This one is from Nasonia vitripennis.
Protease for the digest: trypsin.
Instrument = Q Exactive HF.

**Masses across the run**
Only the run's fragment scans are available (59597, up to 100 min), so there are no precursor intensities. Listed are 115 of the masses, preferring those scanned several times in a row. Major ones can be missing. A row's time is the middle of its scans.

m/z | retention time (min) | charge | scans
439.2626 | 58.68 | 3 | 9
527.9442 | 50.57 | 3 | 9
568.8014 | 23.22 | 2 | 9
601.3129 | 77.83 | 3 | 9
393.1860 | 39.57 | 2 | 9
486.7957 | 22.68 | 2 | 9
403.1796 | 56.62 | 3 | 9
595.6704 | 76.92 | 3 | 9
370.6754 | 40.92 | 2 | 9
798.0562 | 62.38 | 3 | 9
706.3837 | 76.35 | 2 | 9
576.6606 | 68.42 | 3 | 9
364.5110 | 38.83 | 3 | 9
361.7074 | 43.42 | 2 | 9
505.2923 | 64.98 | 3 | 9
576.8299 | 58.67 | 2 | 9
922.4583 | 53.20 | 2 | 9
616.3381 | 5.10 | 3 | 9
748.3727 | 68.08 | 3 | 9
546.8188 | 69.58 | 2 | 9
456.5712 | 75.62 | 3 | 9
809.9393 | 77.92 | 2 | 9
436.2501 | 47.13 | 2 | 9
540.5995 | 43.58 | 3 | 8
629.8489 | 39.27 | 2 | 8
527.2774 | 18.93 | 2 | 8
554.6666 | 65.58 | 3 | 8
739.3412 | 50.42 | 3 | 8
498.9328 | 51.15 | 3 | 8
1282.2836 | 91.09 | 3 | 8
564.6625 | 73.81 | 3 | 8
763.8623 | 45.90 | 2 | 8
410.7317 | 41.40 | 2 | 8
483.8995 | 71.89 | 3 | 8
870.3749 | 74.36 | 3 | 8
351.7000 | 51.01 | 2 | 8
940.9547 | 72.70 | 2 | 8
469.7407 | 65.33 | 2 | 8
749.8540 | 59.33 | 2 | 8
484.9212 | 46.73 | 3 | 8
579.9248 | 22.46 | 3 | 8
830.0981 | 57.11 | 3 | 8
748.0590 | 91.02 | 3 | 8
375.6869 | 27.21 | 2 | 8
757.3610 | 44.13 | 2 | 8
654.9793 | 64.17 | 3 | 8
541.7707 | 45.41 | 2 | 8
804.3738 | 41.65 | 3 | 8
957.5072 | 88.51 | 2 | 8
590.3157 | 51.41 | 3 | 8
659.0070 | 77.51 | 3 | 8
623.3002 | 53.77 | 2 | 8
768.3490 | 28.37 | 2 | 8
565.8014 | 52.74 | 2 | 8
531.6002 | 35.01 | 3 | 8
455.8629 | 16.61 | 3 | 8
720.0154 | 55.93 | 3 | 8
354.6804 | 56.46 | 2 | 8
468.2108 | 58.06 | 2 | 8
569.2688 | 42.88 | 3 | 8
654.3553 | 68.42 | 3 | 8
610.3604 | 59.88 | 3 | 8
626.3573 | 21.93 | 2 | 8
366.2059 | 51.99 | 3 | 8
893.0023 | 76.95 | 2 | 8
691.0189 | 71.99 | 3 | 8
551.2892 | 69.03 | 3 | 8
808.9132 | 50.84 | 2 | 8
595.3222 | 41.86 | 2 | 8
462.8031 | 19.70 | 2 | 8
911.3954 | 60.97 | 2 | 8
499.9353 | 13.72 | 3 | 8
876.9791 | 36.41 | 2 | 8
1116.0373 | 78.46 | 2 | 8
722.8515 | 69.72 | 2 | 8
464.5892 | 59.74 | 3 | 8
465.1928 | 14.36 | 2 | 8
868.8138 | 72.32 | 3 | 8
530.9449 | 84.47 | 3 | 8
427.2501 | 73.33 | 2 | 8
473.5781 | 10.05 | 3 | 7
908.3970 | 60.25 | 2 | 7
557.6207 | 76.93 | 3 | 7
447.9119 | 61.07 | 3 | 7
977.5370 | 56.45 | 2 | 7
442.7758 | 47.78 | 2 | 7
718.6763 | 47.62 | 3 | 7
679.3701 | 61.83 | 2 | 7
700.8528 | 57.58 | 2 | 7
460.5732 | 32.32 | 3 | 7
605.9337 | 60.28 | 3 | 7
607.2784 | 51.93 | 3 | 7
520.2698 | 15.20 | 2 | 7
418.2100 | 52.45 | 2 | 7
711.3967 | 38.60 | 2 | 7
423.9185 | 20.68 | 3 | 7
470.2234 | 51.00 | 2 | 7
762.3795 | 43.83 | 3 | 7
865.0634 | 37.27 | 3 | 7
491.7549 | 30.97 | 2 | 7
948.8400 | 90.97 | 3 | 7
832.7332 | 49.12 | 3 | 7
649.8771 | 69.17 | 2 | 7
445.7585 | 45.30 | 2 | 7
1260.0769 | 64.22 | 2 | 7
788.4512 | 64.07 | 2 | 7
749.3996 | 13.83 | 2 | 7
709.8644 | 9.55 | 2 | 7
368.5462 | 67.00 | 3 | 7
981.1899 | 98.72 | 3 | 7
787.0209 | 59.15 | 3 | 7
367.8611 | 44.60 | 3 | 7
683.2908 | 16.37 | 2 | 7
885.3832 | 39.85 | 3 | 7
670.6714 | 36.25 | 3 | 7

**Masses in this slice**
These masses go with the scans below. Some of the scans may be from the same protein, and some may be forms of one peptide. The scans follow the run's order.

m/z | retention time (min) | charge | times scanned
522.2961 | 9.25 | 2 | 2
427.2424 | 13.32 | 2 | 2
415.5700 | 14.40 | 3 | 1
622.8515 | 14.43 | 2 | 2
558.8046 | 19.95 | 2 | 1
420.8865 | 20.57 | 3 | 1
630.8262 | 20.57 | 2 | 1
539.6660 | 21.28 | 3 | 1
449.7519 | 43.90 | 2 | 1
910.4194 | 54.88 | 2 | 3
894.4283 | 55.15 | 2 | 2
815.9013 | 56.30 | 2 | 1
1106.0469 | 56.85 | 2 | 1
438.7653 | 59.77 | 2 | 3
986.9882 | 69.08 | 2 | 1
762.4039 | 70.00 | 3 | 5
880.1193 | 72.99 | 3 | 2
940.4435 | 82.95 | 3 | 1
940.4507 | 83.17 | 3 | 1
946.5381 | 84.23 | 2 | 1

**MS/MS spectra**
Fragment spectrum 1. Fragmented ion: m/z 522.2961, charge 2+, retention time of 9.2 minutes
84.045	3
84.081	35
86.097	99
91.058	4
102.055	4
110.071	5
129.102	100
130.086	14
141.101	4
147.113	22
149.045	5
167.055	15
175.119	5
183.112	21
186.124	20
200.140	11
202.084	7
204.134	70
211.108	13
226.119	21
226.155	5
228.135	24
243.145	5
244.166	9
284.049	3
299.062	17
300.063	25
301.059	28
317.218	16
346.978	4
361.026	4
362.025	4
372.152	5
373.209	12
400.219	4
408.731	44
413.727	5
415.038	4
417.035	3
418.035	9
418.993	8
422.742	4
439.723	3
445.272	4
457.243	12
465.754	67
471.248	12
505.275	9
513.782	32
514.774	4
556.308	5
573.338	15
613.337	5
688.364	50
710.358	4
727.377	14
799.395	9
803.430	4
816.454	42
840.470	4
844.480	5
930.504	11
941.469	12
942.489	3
Peaks accounted for: imm(Q-NH3) (84.045), imm(K-NH3) (84.081), imm(L/I) (86.097), y1-H2O (129.102), y1-NH3 (130.086), y1 (147.113), y2-H2O (186.124), a2 (200.140), y2 (204.134), b2-NH3 (211.108), b2 (228.135), NK internal (243.145), y3 (317.218), DQQ internal (372.152), y7-NH3^2 (400.219), y7^2 (408.731), y4 (445.272), y8-NH3^2 (457.243), y8^2 (465.754), b4 (471.248), p-NH3^2 (513.782), y5-NH3 (556.308), y5 (573.338), y6 (688.364), b6-NH3 (710.358), b6 (727.377), y7 (816.454), b7 (840.470), y8 (930.504)
Possible identities: {"LNKDQQIGK": "99%"}
From: ATP-citrate synthase (100119651, A0A7M7H182)

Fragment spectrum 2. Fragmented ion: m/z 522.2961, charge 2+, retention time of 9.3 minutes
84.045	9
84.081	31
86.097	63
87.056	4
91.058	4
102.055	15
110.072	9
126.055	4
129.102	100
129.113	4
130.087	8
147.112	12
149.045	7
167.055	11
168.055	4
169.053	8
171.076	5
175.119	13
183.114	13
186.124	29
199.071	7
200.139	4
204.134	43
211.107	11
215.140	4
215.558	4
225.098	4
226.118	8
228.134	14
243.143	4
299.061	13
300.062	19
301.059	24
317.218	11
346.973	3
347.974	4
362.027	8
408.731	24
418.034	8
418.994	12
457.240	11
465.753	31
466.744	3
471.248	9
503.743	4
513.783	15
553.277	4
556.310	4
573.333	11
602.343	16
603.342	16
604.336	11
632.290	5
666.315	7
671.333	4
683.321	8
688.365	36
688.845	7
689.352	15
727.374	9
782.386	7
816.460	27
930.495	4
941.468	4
Same precursor as scan 1 and at about the same time. Recurring here: scan 1's y2, y3, y5, y6, y7, y7^2, y8 and y8^2.
Peaks accounted for: imm(Q-NH3) (84.045), imm(K-NH3) (84.081), imm(L/I) (86.097), imm(N) (87.056), y1-H2O (129.102), y1-NH3 (130.087), y1 (147.112), y2-H2O (186.124), a2 (200.139), y2 (204.134), b2-NH3 (211.107), b2 (228.134), NK internal (243.143), y3 (317.218), y7^2 (408.731), y8-NH3^2 (457.240), y8^2 (465.753), b4 (471.248), p-NH3^2 (513.783), y5-NH3 (556.310), y5 (573.333), y6-NH3 (671.333), y6 (688.365), b6 (727.374), y7 (816.460), y8 (930.495)
Possible identities: {"LNKDQQIGK": "99%"}
From: ATP-citrate synthase (100119651, A0A7M7H182)

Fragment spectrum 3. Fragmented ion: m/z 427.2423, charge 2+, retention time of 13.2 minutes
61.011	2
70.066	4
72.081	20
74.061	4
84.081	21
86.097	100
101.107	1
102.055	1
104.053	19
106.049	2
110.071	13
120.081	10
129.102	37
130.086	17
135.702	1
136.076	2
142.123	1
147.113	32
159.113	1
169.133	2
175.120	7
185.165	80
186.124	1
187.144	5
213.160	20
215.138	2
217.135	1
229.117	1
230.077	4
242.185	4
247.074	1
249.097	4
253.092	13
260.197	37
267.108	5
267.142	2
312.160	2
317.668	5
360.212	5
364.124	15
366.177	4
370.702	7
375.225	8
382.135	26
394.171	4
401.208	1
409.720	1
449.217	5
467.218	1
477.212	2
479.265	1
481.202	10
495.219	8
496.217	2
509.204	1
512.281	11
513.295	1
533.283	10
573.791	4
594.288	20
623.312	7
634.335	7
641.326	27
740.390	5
Peaks accounted for: imm(V) (72.081), imm(K-NH3) (84.081), imm(L/I) (86.097), imm(K) (101.107), imm(E) (102.055), imm(H) (110.071), y1-H2O (129.102), y1-NH3 (130.086), y1 (147.113), a2 (185.165), b2 (213.160), VE internal (229.117), y2-H2O (242.185), EH-H2O internal (249.097), HD internal (253.092), y2 (260.197), EH internal (267.108), y5-H2O^2 (312.160), EHD-H2O internal (364.124), VEH internal (366.177), y6^2 (370.702), y3 (375.225), EHD internal (382.135), b4 (479.265), VEHD internal (481.202), EHDI internal (495.219), y4 (512.281), b5 (594.288), y5-H2O (623.312), y5 (641.326), y6 (740.390)
Possible identities: {"LVEHDIK": "99%"}
From: ATP-citrate synthase (100119651, A0A7M7H182)

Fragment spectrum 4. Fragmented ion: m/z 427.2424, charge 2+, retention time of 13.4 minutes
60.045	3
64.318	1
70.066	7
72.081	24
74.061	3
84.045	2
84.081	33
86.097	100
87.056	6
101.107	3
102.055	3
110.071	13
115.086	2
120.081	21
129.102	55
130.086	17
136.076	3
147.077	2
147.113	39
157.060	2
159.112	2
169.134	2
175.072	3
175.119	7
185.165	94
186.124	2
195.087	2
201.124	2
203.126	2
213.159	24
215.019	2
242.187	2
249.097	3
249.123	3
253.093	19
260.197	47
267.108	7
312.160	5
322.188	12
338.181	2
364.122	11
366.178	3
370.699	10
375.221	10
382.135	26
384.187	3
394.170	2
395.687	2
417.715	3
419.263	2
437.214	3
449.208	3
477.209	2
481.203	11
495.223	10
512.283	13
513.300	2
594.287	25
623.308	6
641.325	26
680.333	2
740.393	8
The same precursor as scan 3 and at about the same time. Recurring here: scan 3's b5, y1, y2, y3, y4, y5, y6 and y6^2.
Peaks accounted for: imm(V) (72.081), imm(E-H2O) (84.045), imm(K-NH3) (84.081), imm(L/I) (86.097), imm(K) (101.107), imm(E) (102.055), imm(H) (110.071), y1-H2O (129.102), y1-NH3 (130.086), y1 (147.113), a2 (185.165), b2 (213.159), y2-H2O (242.187), EH-H2O internal (249.097), HD internal (253.093), y2 (260.197), EH internal (267.108), y5-H2O^2 (312.160), EHD-H2O internal (364.122), VEH internal (366.178), y6^2 (370.699), y3 (375.221), EHD internal (382.135), VEHD internal (481.203), EHDI internal (495.223), y4 (512.283), b5 (594.287), y5-H2O (623.308), y5 (641.325), y6 (740.393)
Possible identities: {"LVEHDIK": "99%"}
From: ATP-citrate synthase (100119651, A0A7M7H182)

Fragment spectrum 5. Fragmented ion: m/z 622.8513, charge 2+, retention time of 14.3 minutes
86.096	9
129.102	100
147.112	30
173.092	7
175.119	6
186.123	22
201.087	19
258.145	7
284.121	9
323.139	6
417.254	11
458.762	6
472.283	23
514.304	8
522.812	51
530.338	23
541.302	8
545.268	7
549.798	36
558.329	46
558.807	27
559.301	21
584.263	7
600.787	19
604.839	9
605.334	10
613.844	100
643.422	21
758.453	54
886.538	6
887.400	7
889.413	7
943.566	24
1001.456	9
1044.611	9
Peaks accounted for: imm(L/I) (86.096), y1-H2O (129.102), y1 (147.112), a2 (173.092), GK internal (186.123), b2 (201.087), b3-H2O (284.121), y3 (417.254), y8^2 (472.283), y9-NH3^2 (514.304), y9^2 (522.812), y4 (530.338), b10^2 (549.798), y10^2 (558.329), b6-H2O (584.263), p-H2O^2 (613.844), y5 (643.422), y6 (758.453), y7 (886.538), y8 (943.566), y9 (1044.611)
Possible identities: {"EATGKDLINRK": "99%"}
From: ATP-citrate synthase (100119651, A0A7M7H182)

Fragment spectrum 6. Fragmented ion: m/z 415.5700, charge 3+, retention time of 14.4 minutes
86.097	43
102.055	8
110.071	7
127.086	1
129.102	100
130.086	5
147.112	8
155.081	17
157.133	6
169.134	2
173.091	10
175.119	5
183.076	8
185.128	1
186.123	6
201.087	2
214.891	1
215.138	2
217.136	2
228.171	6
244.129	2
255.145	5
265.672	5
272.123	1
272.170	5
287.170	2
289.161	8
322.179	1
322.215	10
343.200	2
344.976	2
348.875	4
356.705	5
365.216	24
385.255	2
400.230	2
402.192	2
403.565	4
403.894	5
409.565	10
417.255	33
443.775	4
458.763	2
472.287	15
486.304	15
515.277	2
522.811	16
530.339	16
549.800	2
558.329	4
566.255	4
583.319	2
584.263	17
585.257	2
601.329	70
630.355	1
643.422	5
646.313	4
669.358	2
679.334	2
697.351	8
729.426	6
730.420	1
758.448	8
The same neutral mass as scan 5, at another charge and at about the same time. Recurring here: that scan's y1, y3, y4, y5, y6, y8^2, y9^2 and y10^2.
Peaks accounted for: imm(L/I) (86.097), a1 (102.055), y1-H2O (129.102), y1-NH3 (130.086), y1 (147.112), a2 (173.091), b2-H2O (183.076), GK internal (186.123), b2 (201.087), b5^2 (244.129), y4^2 (265.672), TGK internal (287.170), y5^2 (322.215), y9^3 (348.875), y3-NH3 (400.230), p-H2O^3 (409.565), y3 (417.255), y7^2 (443.775), y8^2 (472.287), y9^2 (522.811), y4 (530.339), b10^2 (549.800), y10^2 (558.329), b6-H2O (584.263), y5 (643.422), b7-H2O (697.351), y6 (758.448)
Possible identities: {"EATGKDLINRK": "99%"}
From: ATP-citrate synthase (100119651, A0A7M7H182)

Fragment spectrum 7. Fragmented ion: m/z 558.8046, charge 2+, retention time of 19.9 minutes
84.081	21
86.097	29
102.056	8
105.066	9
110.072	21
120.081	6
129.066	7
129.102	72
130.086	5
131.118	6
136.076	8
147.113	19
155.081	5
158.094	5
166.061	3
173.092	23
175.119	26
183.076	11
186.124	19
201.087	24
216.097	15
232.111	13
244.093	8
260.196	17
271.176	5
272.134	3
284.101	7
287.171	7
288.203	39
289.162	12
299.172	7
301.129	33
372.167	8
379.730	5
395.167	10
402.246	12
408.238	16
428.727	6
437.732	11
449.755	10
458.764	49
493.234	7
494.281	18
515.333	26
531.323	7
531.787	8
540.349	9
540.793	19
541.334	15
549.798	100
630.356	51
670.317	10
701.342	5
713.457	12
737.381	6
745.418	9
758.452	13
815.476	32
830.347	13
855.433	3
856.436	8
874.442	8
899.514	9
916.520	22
Against scan 5, the neutral mass is about 128.09 Da lighter. Recurring here: that scan's b2. Shifted by that mass: that scan's y3 to 289.162 (y2 here), y4 to 402.246 (y3 here), y5 to 515.333 (y4 here), y6 to 630.356 (y5 here), y7 to 758.452 (y6 here).
Peaks accounted for: imm(K-NH3) (84.081), imm(L/I) (86.097), a1 (102.056), y1-NH3 (158.094), a2 (173.092), y1 (175.119), b2-H2O (183.076), GK internal (186.124), b2 (201.087), y2-NH3 (272.134), TGK internal (287.171), y2 (289.162), y6^2 (379.730), y3 (402.246), y7^2 (408.238), y8-H2O^2 (449.755), y8^2 (458.764), y9^2 (494.281), y4 (515.333), p-H2O^2 (549.798), y5 (630.356), y6 (758.452), y7 (815.476), y8 (916.520)
Possible identities: {"EATGKDLINR": "99%"}
From: ATP-citrate synthase (100119651, A0A7M7H182)

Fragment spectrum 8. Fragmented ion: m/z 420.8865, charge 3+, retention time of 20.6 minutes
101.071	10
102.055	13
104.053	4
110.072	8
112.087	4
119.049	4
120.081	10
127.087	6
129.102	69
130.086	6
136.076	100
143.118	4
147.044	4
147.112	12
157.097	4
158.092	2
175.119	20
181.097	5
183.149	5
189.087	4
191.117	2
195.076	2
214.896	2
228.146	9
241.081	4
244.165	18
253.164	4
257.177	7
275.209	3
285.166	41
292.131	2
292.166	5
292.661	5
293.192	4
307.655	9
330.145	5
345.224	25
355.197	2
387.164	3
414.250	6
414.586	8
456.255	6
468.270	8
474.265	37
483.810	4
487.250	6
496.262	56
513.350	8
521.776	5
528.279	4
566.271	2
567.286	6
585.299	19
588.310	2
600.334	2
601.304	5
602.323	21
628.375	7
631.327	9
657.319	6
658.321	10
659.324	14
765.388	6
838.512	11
Peaks accounted for: imm(Q) (101.071), imm(E) (102.055), imm(R-NH3) (112.087), imm(Y) (136.076), y1-NH3 (158.092), y1 (175.119), b2 (228.146), b3 (285.166), YQ internal (292.131), y5-H2O^2 (292.661), y3 (345.224), y4-H2O (456.255), a5 (468.270), y4 (474.265), b5 (496.262), y5-NH3 (585.299), y5 (602.323), a6 (631.327), b6 (659.324), y6 (765.388)
Possible identities: {"RAGPNYQEGLR": "99%"}
From: ATP-citrate synthase (100119651, A0A7M7H182)
Apparently also in the isolation window: LREEELNEPK (3+), giving y1 (147.112), y2 (244.165), y4 (487.250), b4 (528.279), y5 (600.334), b5 (657.319)

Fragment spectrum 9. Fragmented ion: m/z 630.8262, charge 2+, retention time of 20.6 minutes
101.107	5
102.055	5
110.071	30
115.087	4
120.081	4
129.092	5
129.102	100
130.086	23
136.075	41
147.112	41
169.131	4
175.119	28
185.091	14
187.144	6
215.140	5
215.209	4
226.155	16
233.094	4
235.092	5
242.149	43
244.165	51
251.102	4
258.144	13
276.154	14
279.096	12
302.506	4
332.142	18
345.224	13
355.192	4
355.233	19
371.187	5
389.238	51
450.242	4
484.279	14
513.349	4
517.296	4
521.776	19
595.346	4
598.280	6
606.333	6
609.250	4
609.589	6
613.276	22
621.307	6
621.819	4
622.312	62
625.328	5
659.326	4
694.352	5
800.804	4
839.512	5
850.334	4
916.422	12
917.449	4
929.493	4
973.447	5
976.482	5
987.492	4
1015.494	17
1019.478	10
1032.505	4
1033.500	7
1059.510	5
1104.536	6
Same neutral mass as scan 8, at another charge and at about the same time. The peaks in common include scan 8's b6, y1 and y3.
Peaks accounted for: imm(E) (102.055), imm(Y) (136.075), y1 (175.119), y3 (345.224), p-H2O^2 (621.819), p-NH3^2 (622.312), b6 (659.326), b8 (916.422), b9 (973.447), y8 (976.482), y9-H2O (1015.494), y9 (1033.500), y10 (1104.536)
Possible identities: {"RAGPNYQEGLR": "99%"}
From: ATP-citrate synthase (100119651, A0A7M7H182)

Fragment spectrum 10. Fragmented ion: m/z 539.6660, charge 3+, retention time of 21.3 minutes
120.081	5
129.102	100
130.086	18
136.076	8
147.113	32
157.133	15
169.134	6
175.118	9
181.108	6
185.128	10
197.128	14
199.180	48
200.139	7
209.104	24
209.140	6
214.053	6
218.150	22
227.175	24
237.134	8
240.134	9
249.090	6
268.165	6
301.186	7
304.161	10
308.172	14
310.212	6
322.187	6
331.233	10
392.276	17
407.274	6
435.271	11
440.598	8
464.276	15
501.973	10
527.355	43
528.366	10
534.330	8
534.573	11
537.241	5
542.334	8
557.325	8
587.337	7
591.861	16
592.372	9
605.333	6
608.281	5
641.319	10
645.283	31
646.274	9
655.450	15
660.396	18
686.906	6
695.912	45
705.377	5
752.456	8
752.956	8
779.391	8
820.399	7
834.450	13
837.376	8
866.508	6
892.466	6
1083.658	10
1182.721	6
Peaks accounted for: y1-H2O (129.102), y1-NH3 (130.086), y1 (147.113), LA-CO internal (157.133), PV-CO internal (169.134), AH-CO internal (181.108), LA internal (185.128), PV internal (197.128), a2 (199.180), y2-H2O (200.139), AH internal (209.104), HV-CO internal (209.140), y2 (218.150), b2 (227.175), HV internal (237.134), AHV internal (308.172), PVI internal (310.212), LAH internal (322.187), y3 (331.233), y7^2 (392.276), a4 (407.274), b4 (435.271), y12^3 (440.598), y13^3 (464.276), y14^3 (501.973), y5 (527.355), y10^2 (542.334), y11^2 (591.861), y6 (655.450), y12^2 (660.396), y13-H2O^2 (686.906), y13^2 (695.912), y14^2 (752.456), y14^2 13C (752.956), b8 (834.450), y10 (1083.658), y11 (1182.721)
Possible identities: {"LLAHVANDKKPVIAK": "99%"}
From: ATP-citrate synthase (100119651, A0A7M7H182)

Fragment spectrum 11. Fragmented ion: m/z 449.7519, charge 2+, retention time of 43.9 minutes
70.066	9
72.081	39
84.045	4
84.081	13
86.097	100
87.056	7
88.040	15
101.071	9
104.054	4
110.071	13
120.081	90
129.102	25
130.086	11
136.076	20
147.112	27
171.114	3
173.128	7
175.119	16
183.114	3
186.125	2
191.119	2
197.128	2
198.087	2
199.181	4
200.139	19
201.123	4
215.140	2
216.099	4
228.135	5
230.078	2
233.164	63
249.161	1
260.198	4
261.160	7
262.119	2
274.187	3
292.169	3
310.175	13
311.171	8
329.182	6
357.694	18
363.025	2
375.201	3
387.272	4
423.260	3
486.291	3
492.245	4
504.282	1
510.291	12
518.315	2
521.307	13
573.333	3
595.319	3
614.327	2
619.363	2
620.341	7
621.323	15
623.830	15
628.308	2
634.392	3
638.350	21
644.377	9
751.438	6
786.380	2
Peaks accounted for: imm(Q-NH3) (84.045), imm(K-NH3) (84.081), imm(L/I) (86.097), imm(Q) (101.071), imm(F) (120.081), y1-H2O (129.102), y1-NH3 (130.086), imm(Y) (136.076), y1 (147.112), SL-CO internal (173.128), SL-H2O internal (183.114), QS-H2O internal (198.087), SL internal (201.123), QS internal (216.099), a2 (233.164), b2 (261.160), y2 (310.175), IQS-H2O internal (311.171), IQS internal (329.182), y3 (423.260), QSLY internal (492.245), y4 (510.291), y5-H2O (620.341), y5-NH3 (621.323), y5 (638.350), y6 (751.438)
Possible identities: {"FIQSLYK": "90%"}
From: ATP-citrate synthase (100119651, A0A7M7H182)

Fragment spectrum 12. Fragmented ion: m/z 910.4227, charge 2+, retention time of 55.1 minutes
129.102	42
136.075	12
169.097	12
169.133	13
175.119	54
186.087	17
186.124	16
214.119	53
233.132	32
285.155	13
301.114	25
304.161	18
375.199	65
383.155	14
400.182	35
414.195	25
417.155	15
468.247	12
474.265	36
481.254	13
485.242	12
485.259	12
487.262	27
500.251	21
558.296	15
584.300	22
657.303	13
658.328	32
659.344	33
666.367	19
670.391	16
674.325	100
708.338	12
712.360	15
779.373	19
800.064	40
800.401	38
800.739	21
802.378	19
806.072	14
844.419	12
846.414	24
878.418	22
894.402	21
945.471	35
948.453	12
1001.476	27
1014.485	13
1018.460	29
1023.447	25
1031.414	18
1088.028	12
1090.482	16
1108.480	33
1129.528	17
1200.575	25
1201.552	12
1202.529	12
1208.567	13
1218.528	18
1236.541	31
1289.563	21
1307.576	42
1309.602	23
Peaks accounted for: y1 (175.119), NA internal (186.087), a2 (186.124), b2 (214.119), b3 (285.155), NAD internal (301.114), y2 (304.161), y3 (375.199), b4-NH3 (383.155), b4 (400.182), NADL internal (414.195), QC(cam)Q internal (417.155), y4 (474.265), b6 (584.300), y5-H2O (674.325), b7 (712.360), y6-H2O (802.378), y7 (948.453), y8 (1108.480), y9-H2O (1218.528), y9 (1236.541), y10-H2O (1289.563), y10 (1307.576)
Possible identities: {"VNADLAQC(cam)QQW(diox)VAER": "85%"}
From: ATP-citrate synthase (100119651, A0A7M7H182)

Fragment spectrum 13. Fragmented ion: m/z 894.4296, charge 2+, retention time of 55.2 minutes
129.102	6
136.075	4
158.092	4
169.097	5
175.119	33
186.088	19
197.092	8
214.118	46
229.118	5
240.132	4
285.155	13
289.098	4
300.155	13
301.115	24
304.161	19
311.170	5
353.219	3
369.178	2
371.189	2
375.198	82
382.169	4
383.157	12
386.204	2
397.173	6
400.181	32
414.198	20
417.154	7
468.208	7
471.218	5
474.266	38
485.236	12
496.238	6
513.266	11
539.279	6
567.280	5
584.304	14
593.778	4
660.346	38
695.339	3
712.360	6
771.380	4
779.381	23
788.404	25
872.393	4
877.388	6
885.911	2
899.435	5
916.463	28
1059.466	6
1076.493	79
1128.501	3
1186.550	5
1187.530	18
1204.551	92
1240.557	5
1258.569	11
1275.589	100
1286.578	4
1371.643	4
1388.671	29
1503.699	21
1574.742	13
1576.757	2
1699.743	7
Against scan 12, this peptide measures about 31.99 Da lighter. Recurring here: that scan's b3, b4, b6, b7, y1, y2, y3 and y4. Shifted by that mass: that scan's y7 to 916.463, y8 to 1076.493, y9 to 1204.551, y10 to 1275.589.
Peaks accounted for: y1-NH3 (158.092), y1 (175.119), NA internal (186.088), b2-NH3 (197.092), b2 (214.118), DL internal (229.118), b3 (285.155), QC(cam) internal (289.098), ADL internal (300.155), NAD internal (301.115), y2 (304.161), ADLA internal (371.189), y3 (375.198), b4-H2O (382.169), b4-NH3 (383.157), b4 (400.181), NADL internal (414.198), QC(cam)Q internal (417.154), y4 (474.266), b5-NH3 (496.238), b5 (513.266), b6-NH3 (567.280), b6 (584.304), y9-H2O^2 (593.778), y5 (660.346), b7-NH3 (695.339), b7 (712.360), y6-NH3 (771.380), y6 (788.404), b8 (872.393), p-NH3^2 (885.911), y7-NH3 (899.435), y7 (916.463), y8-NH3 (1059.466), y8 (1076.493), b10 (1128.501), y9-H2O (1186.550), y9-NH3 (1187.530), y9 (1204.551), y10-NH3 (1258.569), y10 (1275.589), y11-NH3 (1371.643), y11 (1388.671), y12 (1503.699), y13 (1574.742)
Possible identities: {"VNADLAQC(cam)QQWVAER": "99%"}
From: ATP-citrate synthase (100119651, A0A7M7H182)

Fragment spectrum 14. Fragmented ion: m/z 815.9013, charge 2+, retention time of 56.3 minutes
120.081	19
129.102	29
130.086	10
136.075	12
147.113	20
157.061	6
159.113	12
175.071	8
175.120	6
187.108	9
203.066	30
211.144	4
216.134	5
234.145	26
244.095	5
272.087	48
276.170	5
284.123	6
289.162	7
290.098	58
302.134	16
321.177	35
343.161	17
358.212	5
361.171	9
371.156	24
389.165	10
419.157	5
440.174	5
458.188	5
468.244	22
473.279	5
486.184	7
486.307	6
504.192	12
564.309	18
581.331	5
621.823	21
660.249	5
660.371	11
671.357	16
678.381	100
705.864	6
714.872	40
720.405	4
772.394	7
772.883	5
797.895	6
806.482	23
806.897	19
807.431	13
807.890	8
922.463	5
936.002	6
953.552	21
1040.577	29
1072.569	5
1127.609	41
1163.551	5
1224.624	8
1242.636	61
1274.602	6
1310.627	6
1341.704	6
Peaks accounted for: imm(F) (120.081), y1-H2O (129.102), y1-NH3 (130.086), y1 (147.113), SV-CO internal (159.113), a2 (175.071), SV internal (187.108), b2 (203.066), PL internal (211.144), y2-H2O (216.134), y2 (234.145), b3-H2O (272.087), FK internal (276.170), DSV-H2O internal (284.123), b3 (290.098), DSV internal (302.134), y3 (321.177), PLF internal (358.212), a4 (361.171), b4-H2O (371.156), b4 (389.165), y4 (468.244), b5-H2O (486.184), FKPL internal (486.307), b5 (504.192), y10^2 (564.309), y5 (581.331), y11^2 (621.823), b7-H2O (660.249), y6-H2O (660.371), y12^2 (671.357), y6 (678.381), y13-H2O^2 (705.864), y13^2 (714.872), y7 (806.482), p-H2O^2 (806.897), y8 (953.552), y9 (1040.577), y10 (1127.609), b11 (1163.551), y11-H2O (1224.624), y11 (1242.636), b12 (1310.627), y12 (1341.704)
Possible identities: {"SDSVDSSFKPLFSSK": "99%"}
From: ATP-citrate synthase (100119651, A0A7M7H182)

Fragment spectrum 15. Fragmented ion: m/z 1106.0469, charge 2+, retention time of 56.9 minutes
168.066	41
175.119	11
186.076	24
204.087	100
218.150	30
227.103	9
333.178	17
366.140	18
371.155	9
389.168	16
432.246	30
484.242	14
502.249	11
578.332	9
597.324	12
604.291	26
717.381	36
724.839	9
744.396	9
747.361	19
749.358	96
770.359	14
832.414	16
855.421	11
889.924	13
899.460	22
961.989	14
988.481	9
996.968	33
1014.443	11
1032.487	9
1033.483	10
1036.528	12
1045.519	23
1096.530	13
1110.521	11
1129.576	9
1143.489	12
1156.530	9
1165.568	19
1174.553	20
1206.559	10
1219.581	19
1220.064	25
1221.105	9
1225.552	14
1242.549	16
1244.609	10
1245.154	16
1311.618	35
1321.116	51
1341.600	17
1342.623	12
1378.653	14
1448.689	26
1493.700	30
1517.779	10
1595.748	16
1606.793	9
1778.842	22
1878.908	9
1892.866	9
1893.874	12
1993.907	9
Peaks accounted for: y2 (218.150), y3 (333.178), b4-H2O (371.155), b4 (389.168), y4 (432.246), b5-H2O (484.242), b5 (502.249), b6-H2O (597.324), y6 (604.291), y7 (717.381), y14^2 (724.839), b7-H2O (744.396), b14^2 (747.361), y8 (832.414), b17^2 (889.924), b8 (899.460), y18^2 (961.989), y10 (988.481), b19^2 (996.968), b20^2 (1032.487), b9 (1036.528), y11 (1045.519), p-H2O^2 (1096.530), y12-H2O (1156.530), b10 (1165.568), y12 (1174.553), y13 (1311.618), b13 (1378.653), y14 (1448.689), b14 (1493.700), y15 (1595.748), b15 (1606.793), b17 (1778.842)
Possible identities: {"TADTILFHHEGGVDIGDVDAK isolated at M+1": "99%"}
From: ATP-citrate synthase (100119651, A0A7M7H182)

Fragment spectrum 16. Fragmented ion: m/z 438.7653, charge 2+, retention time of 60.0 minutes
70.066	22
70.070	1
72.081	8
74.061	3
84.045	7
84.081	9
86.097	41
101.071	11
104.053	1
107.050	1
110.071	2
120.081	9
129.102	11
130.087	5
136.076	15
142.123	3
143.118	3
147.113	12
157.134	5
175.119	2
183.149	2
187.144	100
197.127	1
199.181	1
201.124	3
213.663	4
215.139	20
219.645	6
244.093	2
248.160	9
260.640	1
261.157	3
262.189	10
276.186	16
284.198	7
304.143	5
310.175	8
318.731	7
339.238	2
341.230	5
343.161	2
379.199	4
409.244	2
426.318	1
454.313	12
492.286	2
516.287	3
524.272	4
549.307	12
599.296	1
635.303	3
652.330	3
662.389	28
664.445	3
Peaks accounted for: a1 (74.061), imm(K-NH3) (84.081), imm(L/I) (86.097), imm(M) (104.053), y1-H2O (129.102), y1-NH3 (130.087), y1 (147.113), a2 (187.144), b2-H2O (197.127), b2 (215.139), y2 (248.160), ILG internal (284.198), y3 (379.199), y4 (492.286), y5 (549.307), y6 (662.389)
Possible identities: {"TILGLMTK": "99%"}
From: ATP-citrate synthase (100119651, A0A7M7H182)
Apparently also in the isolation window: ALRLPLQDVYK (3+), giving y2 (310.175), b3 (341.230), y3 (409.244), b4 (454.313), y4 (524.272), y5 (652.330), b6 (664.445)

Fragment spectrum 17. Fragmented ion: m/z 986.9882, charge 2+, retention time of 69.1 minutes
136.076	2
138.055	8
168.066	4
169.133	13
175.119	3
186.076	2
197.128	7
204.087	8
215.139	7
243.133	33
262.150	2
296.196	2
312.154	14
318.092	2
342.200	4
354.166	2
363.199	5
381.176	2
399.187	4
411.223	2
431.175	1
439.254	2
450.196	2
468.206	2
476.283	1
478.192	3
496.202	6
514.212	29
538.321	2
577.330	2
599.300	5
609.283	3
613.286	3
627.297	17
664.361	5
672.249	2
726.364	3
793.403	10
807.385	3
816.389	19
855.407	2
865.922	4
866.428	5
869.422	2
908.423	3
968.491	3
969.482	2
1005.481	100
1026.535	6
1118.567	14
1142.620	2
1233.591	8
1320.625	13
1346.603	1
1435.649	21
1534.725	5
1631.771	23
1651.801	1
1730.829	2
Peaks accounted for: VP-CO internal (169.133), y1 (175.119), VP internal (197.128), a2 (215.139), b2 (243.133), y2 (262.150), VPV internal (296.196), PVD internal (312.154), DSD internal (318.092), b3 (342.200), y3 (363.199), PVDS internal (399.187), VPVD internal (411.223), DSDI internal (431.175), b4 (439.254), y4 (476.283), PVDSD internal (514.212), b5 (538.321), y5 (577.330), PVDSDI internal (627.297), y6 (664.361), y7 (793.403), y15-H2O^2 (807.385), y15^2 (816.389), b8 (855.407), y16^2 (865.922), y16^2 13C (866.428), y8 (908.423), b9 (968.491), y9 (1005.481), y10 (1118.567), y11 (1233.591), y12 (1320.625), y13 (1435.649), y14 (1534.725), y15 (1631.771), y16 (1730.829)
Possible identities: {"LEVPVDSDIPDESTITSR": "99%"}
From: ATP-citrate synthase (100119651, A0A7M7H182)

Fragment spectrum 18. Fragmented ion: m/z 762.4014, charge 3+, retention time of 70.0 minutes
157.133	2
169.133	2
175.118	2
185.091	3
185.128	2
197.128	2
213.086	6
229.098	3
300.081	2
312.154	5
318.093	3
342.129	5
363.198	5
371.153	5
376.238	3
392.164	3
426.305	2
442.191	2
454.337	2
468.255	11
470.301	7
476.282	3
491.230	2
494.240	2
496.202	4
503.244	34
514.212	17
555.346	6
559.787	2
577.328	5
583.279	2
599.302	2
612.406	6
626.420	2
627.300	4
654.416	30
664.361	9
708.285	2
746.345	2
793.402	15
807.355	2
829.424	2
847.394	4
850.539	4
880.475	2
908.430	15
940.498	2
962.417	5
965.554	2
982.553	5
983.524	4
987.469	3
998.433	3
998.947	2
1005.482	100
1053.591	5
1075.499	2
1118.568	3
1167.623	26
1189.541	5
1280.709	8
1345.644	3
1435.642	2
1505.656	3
Relative to scan 17, this peptide measures about 312.22 Da heavier. The peaks in common include that scan's y4, y5, y6, y7, y8, y9, y10 and y13. Shifted by that mass: scan 17's b2 to 555.346 (b5 here), b3 to 654.416 (b6 here), b5 to 850.539 (b8 here), b8 to 1167.623 (b11 here), b9 to 1280.709 (b12 here).
Peaks accounted for: a2 (157.133), VP-CO internal (169.133), y1 (175.118), PD-CO internal (185.091), b2 (185.128), VP internal (197.128), PD internal (213.086), DSD-H2O internal (300.081), PVD internal (312.154), DSD internal (318.093), PDE internal (342.129), y3 (363.198), b7^2 (376.238), b4 (426.305), y4 (476.282), y9-H2O^2 (494.240), y9^2 (503.244), PVDSD internal (514.212), b5 (555.346), y10^2 (559.787), y5 (577.328), a6 (626.420), PVDSDI internal (627.300), b6 (654.416), y6 (664.361), y7 (793.402), b8 (850.539), y8 (908.430), y9-H2O (987.469), y9 (1005.482), y10 (1118.568), b11 (1167.623), b12 (1280.709), y13 (1435.642)
Possible identities: {"ALKLEVPVDSDIPDESTITSR": "99%"}
From: ATP-citrate synthase (100119651, A0A7M7H182)

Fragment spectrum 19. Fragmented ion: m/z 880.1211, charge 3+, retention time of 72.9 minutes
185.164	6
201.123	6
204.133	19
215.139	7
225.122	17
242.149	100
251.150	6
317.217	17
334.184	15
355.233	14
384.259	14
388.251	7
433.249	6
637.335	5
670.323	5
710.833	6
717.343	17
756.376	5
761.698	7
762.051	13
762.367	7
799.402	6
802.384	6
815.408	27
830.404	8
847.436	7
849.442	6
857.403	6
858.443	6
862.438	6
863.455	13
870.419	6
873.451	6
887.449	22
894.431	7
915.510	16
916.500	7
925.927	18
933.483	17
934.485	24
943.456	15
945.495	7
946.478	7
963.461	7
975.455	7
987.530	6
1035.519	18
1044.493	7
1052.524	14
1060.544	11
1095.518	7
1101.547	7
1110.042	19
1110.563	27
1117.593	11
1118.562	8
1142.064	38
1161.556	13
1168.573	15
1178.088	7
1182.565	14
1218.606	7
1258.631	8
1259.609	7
Peaks accounted for: y2 (204.133), b2-NH3 (225.122), b2 (242.149), y3 (317.217), PVH internal (334.184), b3 (355.233), y4 (388.251), y13^2 (710.833), y22^3 (799.402), p-CH4SO^3 (858.443), y8 (863.455), y17^2 (925.927), y9 (934.485), y18^2 (975.455), y10 (1035.519), y11-CH4SO (1118.562), y21^2 (1142.064), y11 (1182.565)
Possible identities: {"LQIPVHVFGPETHM(ox)TAIC(cam)AMALGK isolated at M+1": "99%"}
From: ATP-citrate synthase (100119651, A0A7M7H182)

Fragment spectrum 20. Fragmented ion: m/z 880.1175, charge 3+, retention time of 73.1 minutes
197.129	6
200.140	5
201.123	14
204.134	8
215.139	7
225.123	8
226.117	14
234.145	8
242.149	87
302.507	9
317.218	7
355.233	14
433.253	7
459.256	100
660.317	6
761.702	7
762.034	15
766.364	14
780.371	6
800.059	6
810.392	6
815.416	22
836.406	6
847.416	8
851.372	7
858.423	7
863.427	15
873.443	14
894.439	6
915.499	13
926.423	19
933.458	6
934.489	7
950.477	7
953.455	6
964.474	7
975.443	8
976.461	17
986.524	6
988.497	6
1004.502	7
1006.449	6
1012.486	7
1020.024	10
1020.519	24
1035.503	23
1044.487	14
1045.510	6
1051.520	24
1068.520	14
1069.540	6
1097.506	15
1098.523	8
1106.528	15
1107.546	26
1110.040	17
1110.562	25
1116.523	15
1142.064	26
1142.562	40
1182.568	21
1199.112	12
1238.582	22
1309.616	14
Peaks accounted for: y2 (204.134), b2-NH3 (225.123), b2 (242.149), y3 (317.218), b3 (355.233), PVHV internal (433.253), y12^2 (660.317), y21^3 (761.702), y21^3 13C (762.034), y7 (766.364), y9-NH3 (933.458), y9 (950.477), y10 (1051.520), y21^2 (1142.064), y21^2 13C (1142.562), y11 (1182.568)
Possible identities: {"LQIPVHVFGPETHMTAIC(cam)AM(ox)ALGK isolated at M+1": "90%"}
From: ATP-citrate synthase (100119651, A0A7M7H182)

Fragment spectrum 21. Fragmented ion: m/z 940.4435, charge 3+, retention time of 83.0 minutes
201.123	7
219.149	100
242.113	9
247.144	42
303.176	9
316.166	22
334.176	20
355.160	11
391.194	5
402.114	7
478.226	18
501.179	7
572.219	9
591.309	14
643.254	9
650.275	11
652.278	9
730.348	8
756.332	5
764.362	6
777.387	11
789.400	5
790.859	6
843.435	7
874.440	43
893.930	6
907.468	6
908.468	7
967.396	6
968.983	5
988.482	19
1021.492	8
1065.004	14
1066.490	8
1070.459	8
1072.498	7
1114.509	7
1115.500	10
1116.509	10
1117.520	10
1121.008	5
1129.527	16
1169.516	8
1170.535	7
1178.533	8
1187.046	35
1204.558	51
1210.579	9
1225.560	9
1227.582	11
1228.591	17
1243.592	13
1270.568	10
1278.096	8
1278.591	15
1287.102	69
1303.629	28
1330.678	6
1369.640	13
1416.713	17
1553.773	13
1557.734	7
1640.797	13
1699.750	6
Peaks accounted for: SI internal (201.123), a2 (219.149), b2 (247.144), b3-H2O (316.166), b3 (334.176), y3 (391.194), y4 (478.226), y5 (591.309), y6 (777.387), y7 (874.440), y8 (988.482), y17^2 (1021.492), y18^2 (1065.004), y9 (1117.520), y19-NH3^2 (1121.008), y19^2 (1129.527), y20-NH3^2 (1178.533), y20^2 (1187.046), y10 (1204.558), y21^2 (1243.592), y22-H2O^2 (1278.096), y22-NH3^2 (1278.591), y22^2 (1287.102), y11 (1303.629), y12 (1416.713), y13 (1553.773), y14 (1640.797)
Possible identities: {"FVSIDESTNWSHLVSENPWLSSER": "99%"}
From: ATP-citrate synthase (100119651, A0A7M7H182)

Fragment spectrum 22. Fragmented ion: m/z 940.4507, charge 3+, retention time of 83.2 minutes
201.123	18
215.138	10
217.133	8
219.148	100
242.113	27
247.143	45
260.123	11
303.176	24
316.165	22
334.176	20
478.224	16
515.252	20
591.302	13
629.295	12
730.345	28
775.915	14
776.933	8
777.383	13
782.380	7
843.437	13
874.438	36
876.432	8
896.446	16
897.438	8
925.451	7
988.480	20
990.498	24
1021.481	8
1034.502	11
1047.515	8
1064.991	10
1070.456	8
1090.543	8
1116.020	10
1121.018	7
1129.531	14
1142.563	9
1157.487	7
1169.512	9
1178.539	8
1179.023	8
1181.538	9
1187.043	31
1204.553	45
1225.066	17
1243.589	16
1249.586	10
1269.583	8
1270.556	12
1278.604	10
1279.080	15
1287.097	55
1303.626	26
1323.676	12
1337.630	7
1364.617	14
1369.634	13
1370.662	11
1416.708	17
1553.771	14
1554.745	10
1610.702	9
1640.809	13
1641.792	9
The same precursor as scan 21 and at about the same time. The peaks in common include scan 21's y13, y14, y17^2, y18^2, y19^2, y20^2, y21^2 and y22^2.
Peaks accounted for: SI internal (201.123), a2 (219.148), b2 (247.143), b3-H2O (316.165), b3 (334.176), y4 (478.224), y5 (591.302), y6 (777.383), y7 (874.438), y8 (988.480), y17^2 (1021.481), y18^2 (1064.991), y19-NH3^2 (1121.018), y19^2 (1129.531), y20-NH3^2 (1178.539), y20^2 (1187.043), y10 (1204.553), y21^2 (1243.589), b22-H2O^2 (1249.586), y22-NH3^2 (1278.604), y22^2 (1287.097), y11 (1303.626), y12 (1416.708), y13 (1553.771), y14 (1640.809)
Possible identities: {"FVSIDESTNWSHLVSENPWLSSER": "99%"}
From: ATP-citrate synthase (100119651, A0A7M7H182)
Apparently also in the isolation window: STAISMYFELDAKDC(cam)VFITNPDQR (3+), giving b3 (260.123), y2 (303.176), y4 (515.252), y5 (629.295), y6 (730.345), y8 (990.498), y11 (1364.617)

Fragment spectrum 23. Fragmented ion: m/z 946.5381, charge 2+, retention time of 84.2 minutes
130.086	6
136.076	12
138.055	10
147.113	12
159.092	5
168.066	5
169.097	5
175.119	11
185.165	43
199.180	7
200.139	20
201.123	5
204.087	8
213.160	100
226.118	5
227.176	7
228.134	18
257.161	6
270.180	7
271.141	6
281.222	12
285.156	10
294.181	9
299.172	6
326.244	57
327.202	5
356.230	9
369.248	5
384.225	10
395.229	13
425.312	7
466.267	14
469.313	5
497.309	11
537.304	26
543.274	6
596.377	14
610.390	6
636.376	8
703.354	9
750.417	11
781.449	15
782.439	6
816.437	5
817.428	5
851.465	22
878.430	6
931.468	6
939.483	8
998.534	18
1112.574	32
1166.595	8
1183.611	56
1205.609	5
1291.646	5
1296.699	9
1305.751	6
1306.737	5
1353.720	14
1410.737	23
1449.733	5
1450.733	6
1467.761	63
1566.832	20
Peaks accounted for: y1-NH3 (130.086), y1 (147.113), a2 (185.165), LI-CO internal (199.180), b2 (213.160), LI internal (227.176), GGI internal (228.134), IVG internal (270.180), VGGG internal (271.141), NVA internal (285.156), y2 (294.181), IAN internal (299.172), b3 (326.244), IVGG internal (327.202), y3 (395.229), b4 (425.312), y4 (466.267), y5 (537.304), b7 (596.377), y6 (636.376), y7 (750.417), y8 (851.465), y9 (998.534), y10 (1112.574), y11-NH3 (1166.595), y11 (1183.611), y12 (1296.699), y13 (1353.720), y14 (1410.737), y15-NH3 (1450.733), y15 (1467.761), y16 (1566.832)
Possible identities: {"VLIVGGGIANFTNVAATFK": "99%"}
From: ATP-citrate synthase (100119651, A0A7M7H182)

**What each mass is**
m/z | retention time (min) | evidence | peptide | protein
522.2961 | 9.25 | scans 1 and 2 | LNKDQQIGK | ATP-citrate synthase (A0A7M7H182)
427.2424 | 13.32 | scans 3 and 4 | LVEHDIK | ATP-citrate synthase (A0A7M7H182)
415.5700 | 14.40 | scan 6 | EATGKDLINRK | ATP-citrate synthase (A0A7M7H182)
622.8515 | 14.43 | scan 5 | EATGKDLINRK | ATP-citrate synthase (A0A7M7H182)
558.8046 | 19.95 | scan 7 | EATGKDLINR | ATP-citrate synthase (A0A7M7H182)
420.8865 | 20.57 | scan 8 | RAGPNYQEGLR | ATP-citrate synthase (A0A7M7H182)
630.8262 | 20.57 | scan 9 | RAGPNYQEGLR | ATP-citrate synthase (A0A7M7H182)
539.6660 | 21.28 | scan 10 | LLAHVANDKKPVIAK | ATP-citrate synthase (A0A7M7H182)
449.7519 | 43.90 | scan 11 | FIQSLYK | ATP-citrate synthase (A0A7M7H182)
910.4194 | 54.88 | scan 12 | VNADLAQC(cam)QQW(diox)VAER | ATP-citrate synthase (A0A7M7H182)
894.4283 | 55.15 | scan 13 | VNADLAQC(cam)QQWVAER | ATP-citrate synthase (A0A7M7H182)
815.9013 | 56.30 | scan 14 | SDSVDSSFKPLFSSK | ATP-citrate synthase (A0A7M7H182)
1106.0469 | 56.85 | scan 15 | TADTILFHHEGGVDIGDVDAK isolated at M+1 | ATP-citrate synthase (A0A7M7H182)
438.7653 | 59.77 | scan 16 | TILGLMTK | ATP-citrate synthase (A0A7M7H182)
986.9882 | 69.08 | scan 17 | LEVPVDSDIPDESTITSR | ATP-citrate synthase (A0A7M7H182)
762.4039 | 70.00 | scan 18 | ALKLEVPVDSDIPDESTITSR | ATP-citrate synthase (A0A7M7H182)
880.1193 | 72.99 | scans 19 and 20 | LQIPVHVFGPETHM(ox)TAIC(cam)AMALGK isolated at M+1 | ATP-citrate synthase (A0A7M7H182)
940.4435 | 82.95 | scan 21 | FVSIDESTNWSHLVSENPWLSSER | ATP-citrate synthase (A0A7M7H182)
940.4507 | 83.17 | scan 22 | FVSIDESTNWSHLVSENPWLSSER | ATP-citrate synthase (A0A7M7H182)
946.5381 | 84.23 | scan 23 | VLIVGGGIANFTNVAATFK | ATP-citrate synthase (A0A7M7H182)

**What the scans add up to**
- Scans 1, 2, 3, 4, 5, 6, 7, 8, 9, 10, 11, 12, 13, 14, 15, 16, 17, 18, 19, 20, 21, 22 and 23: 16 peptides of ATP-citrate synthase (100119651, A0A7M7H182). These scans cover residues 8-18, 30-53, 73-96, 127-190, 322-329, 337-355, 368-374, 379-389, 398-421 and 469-483 of its 1087 residues.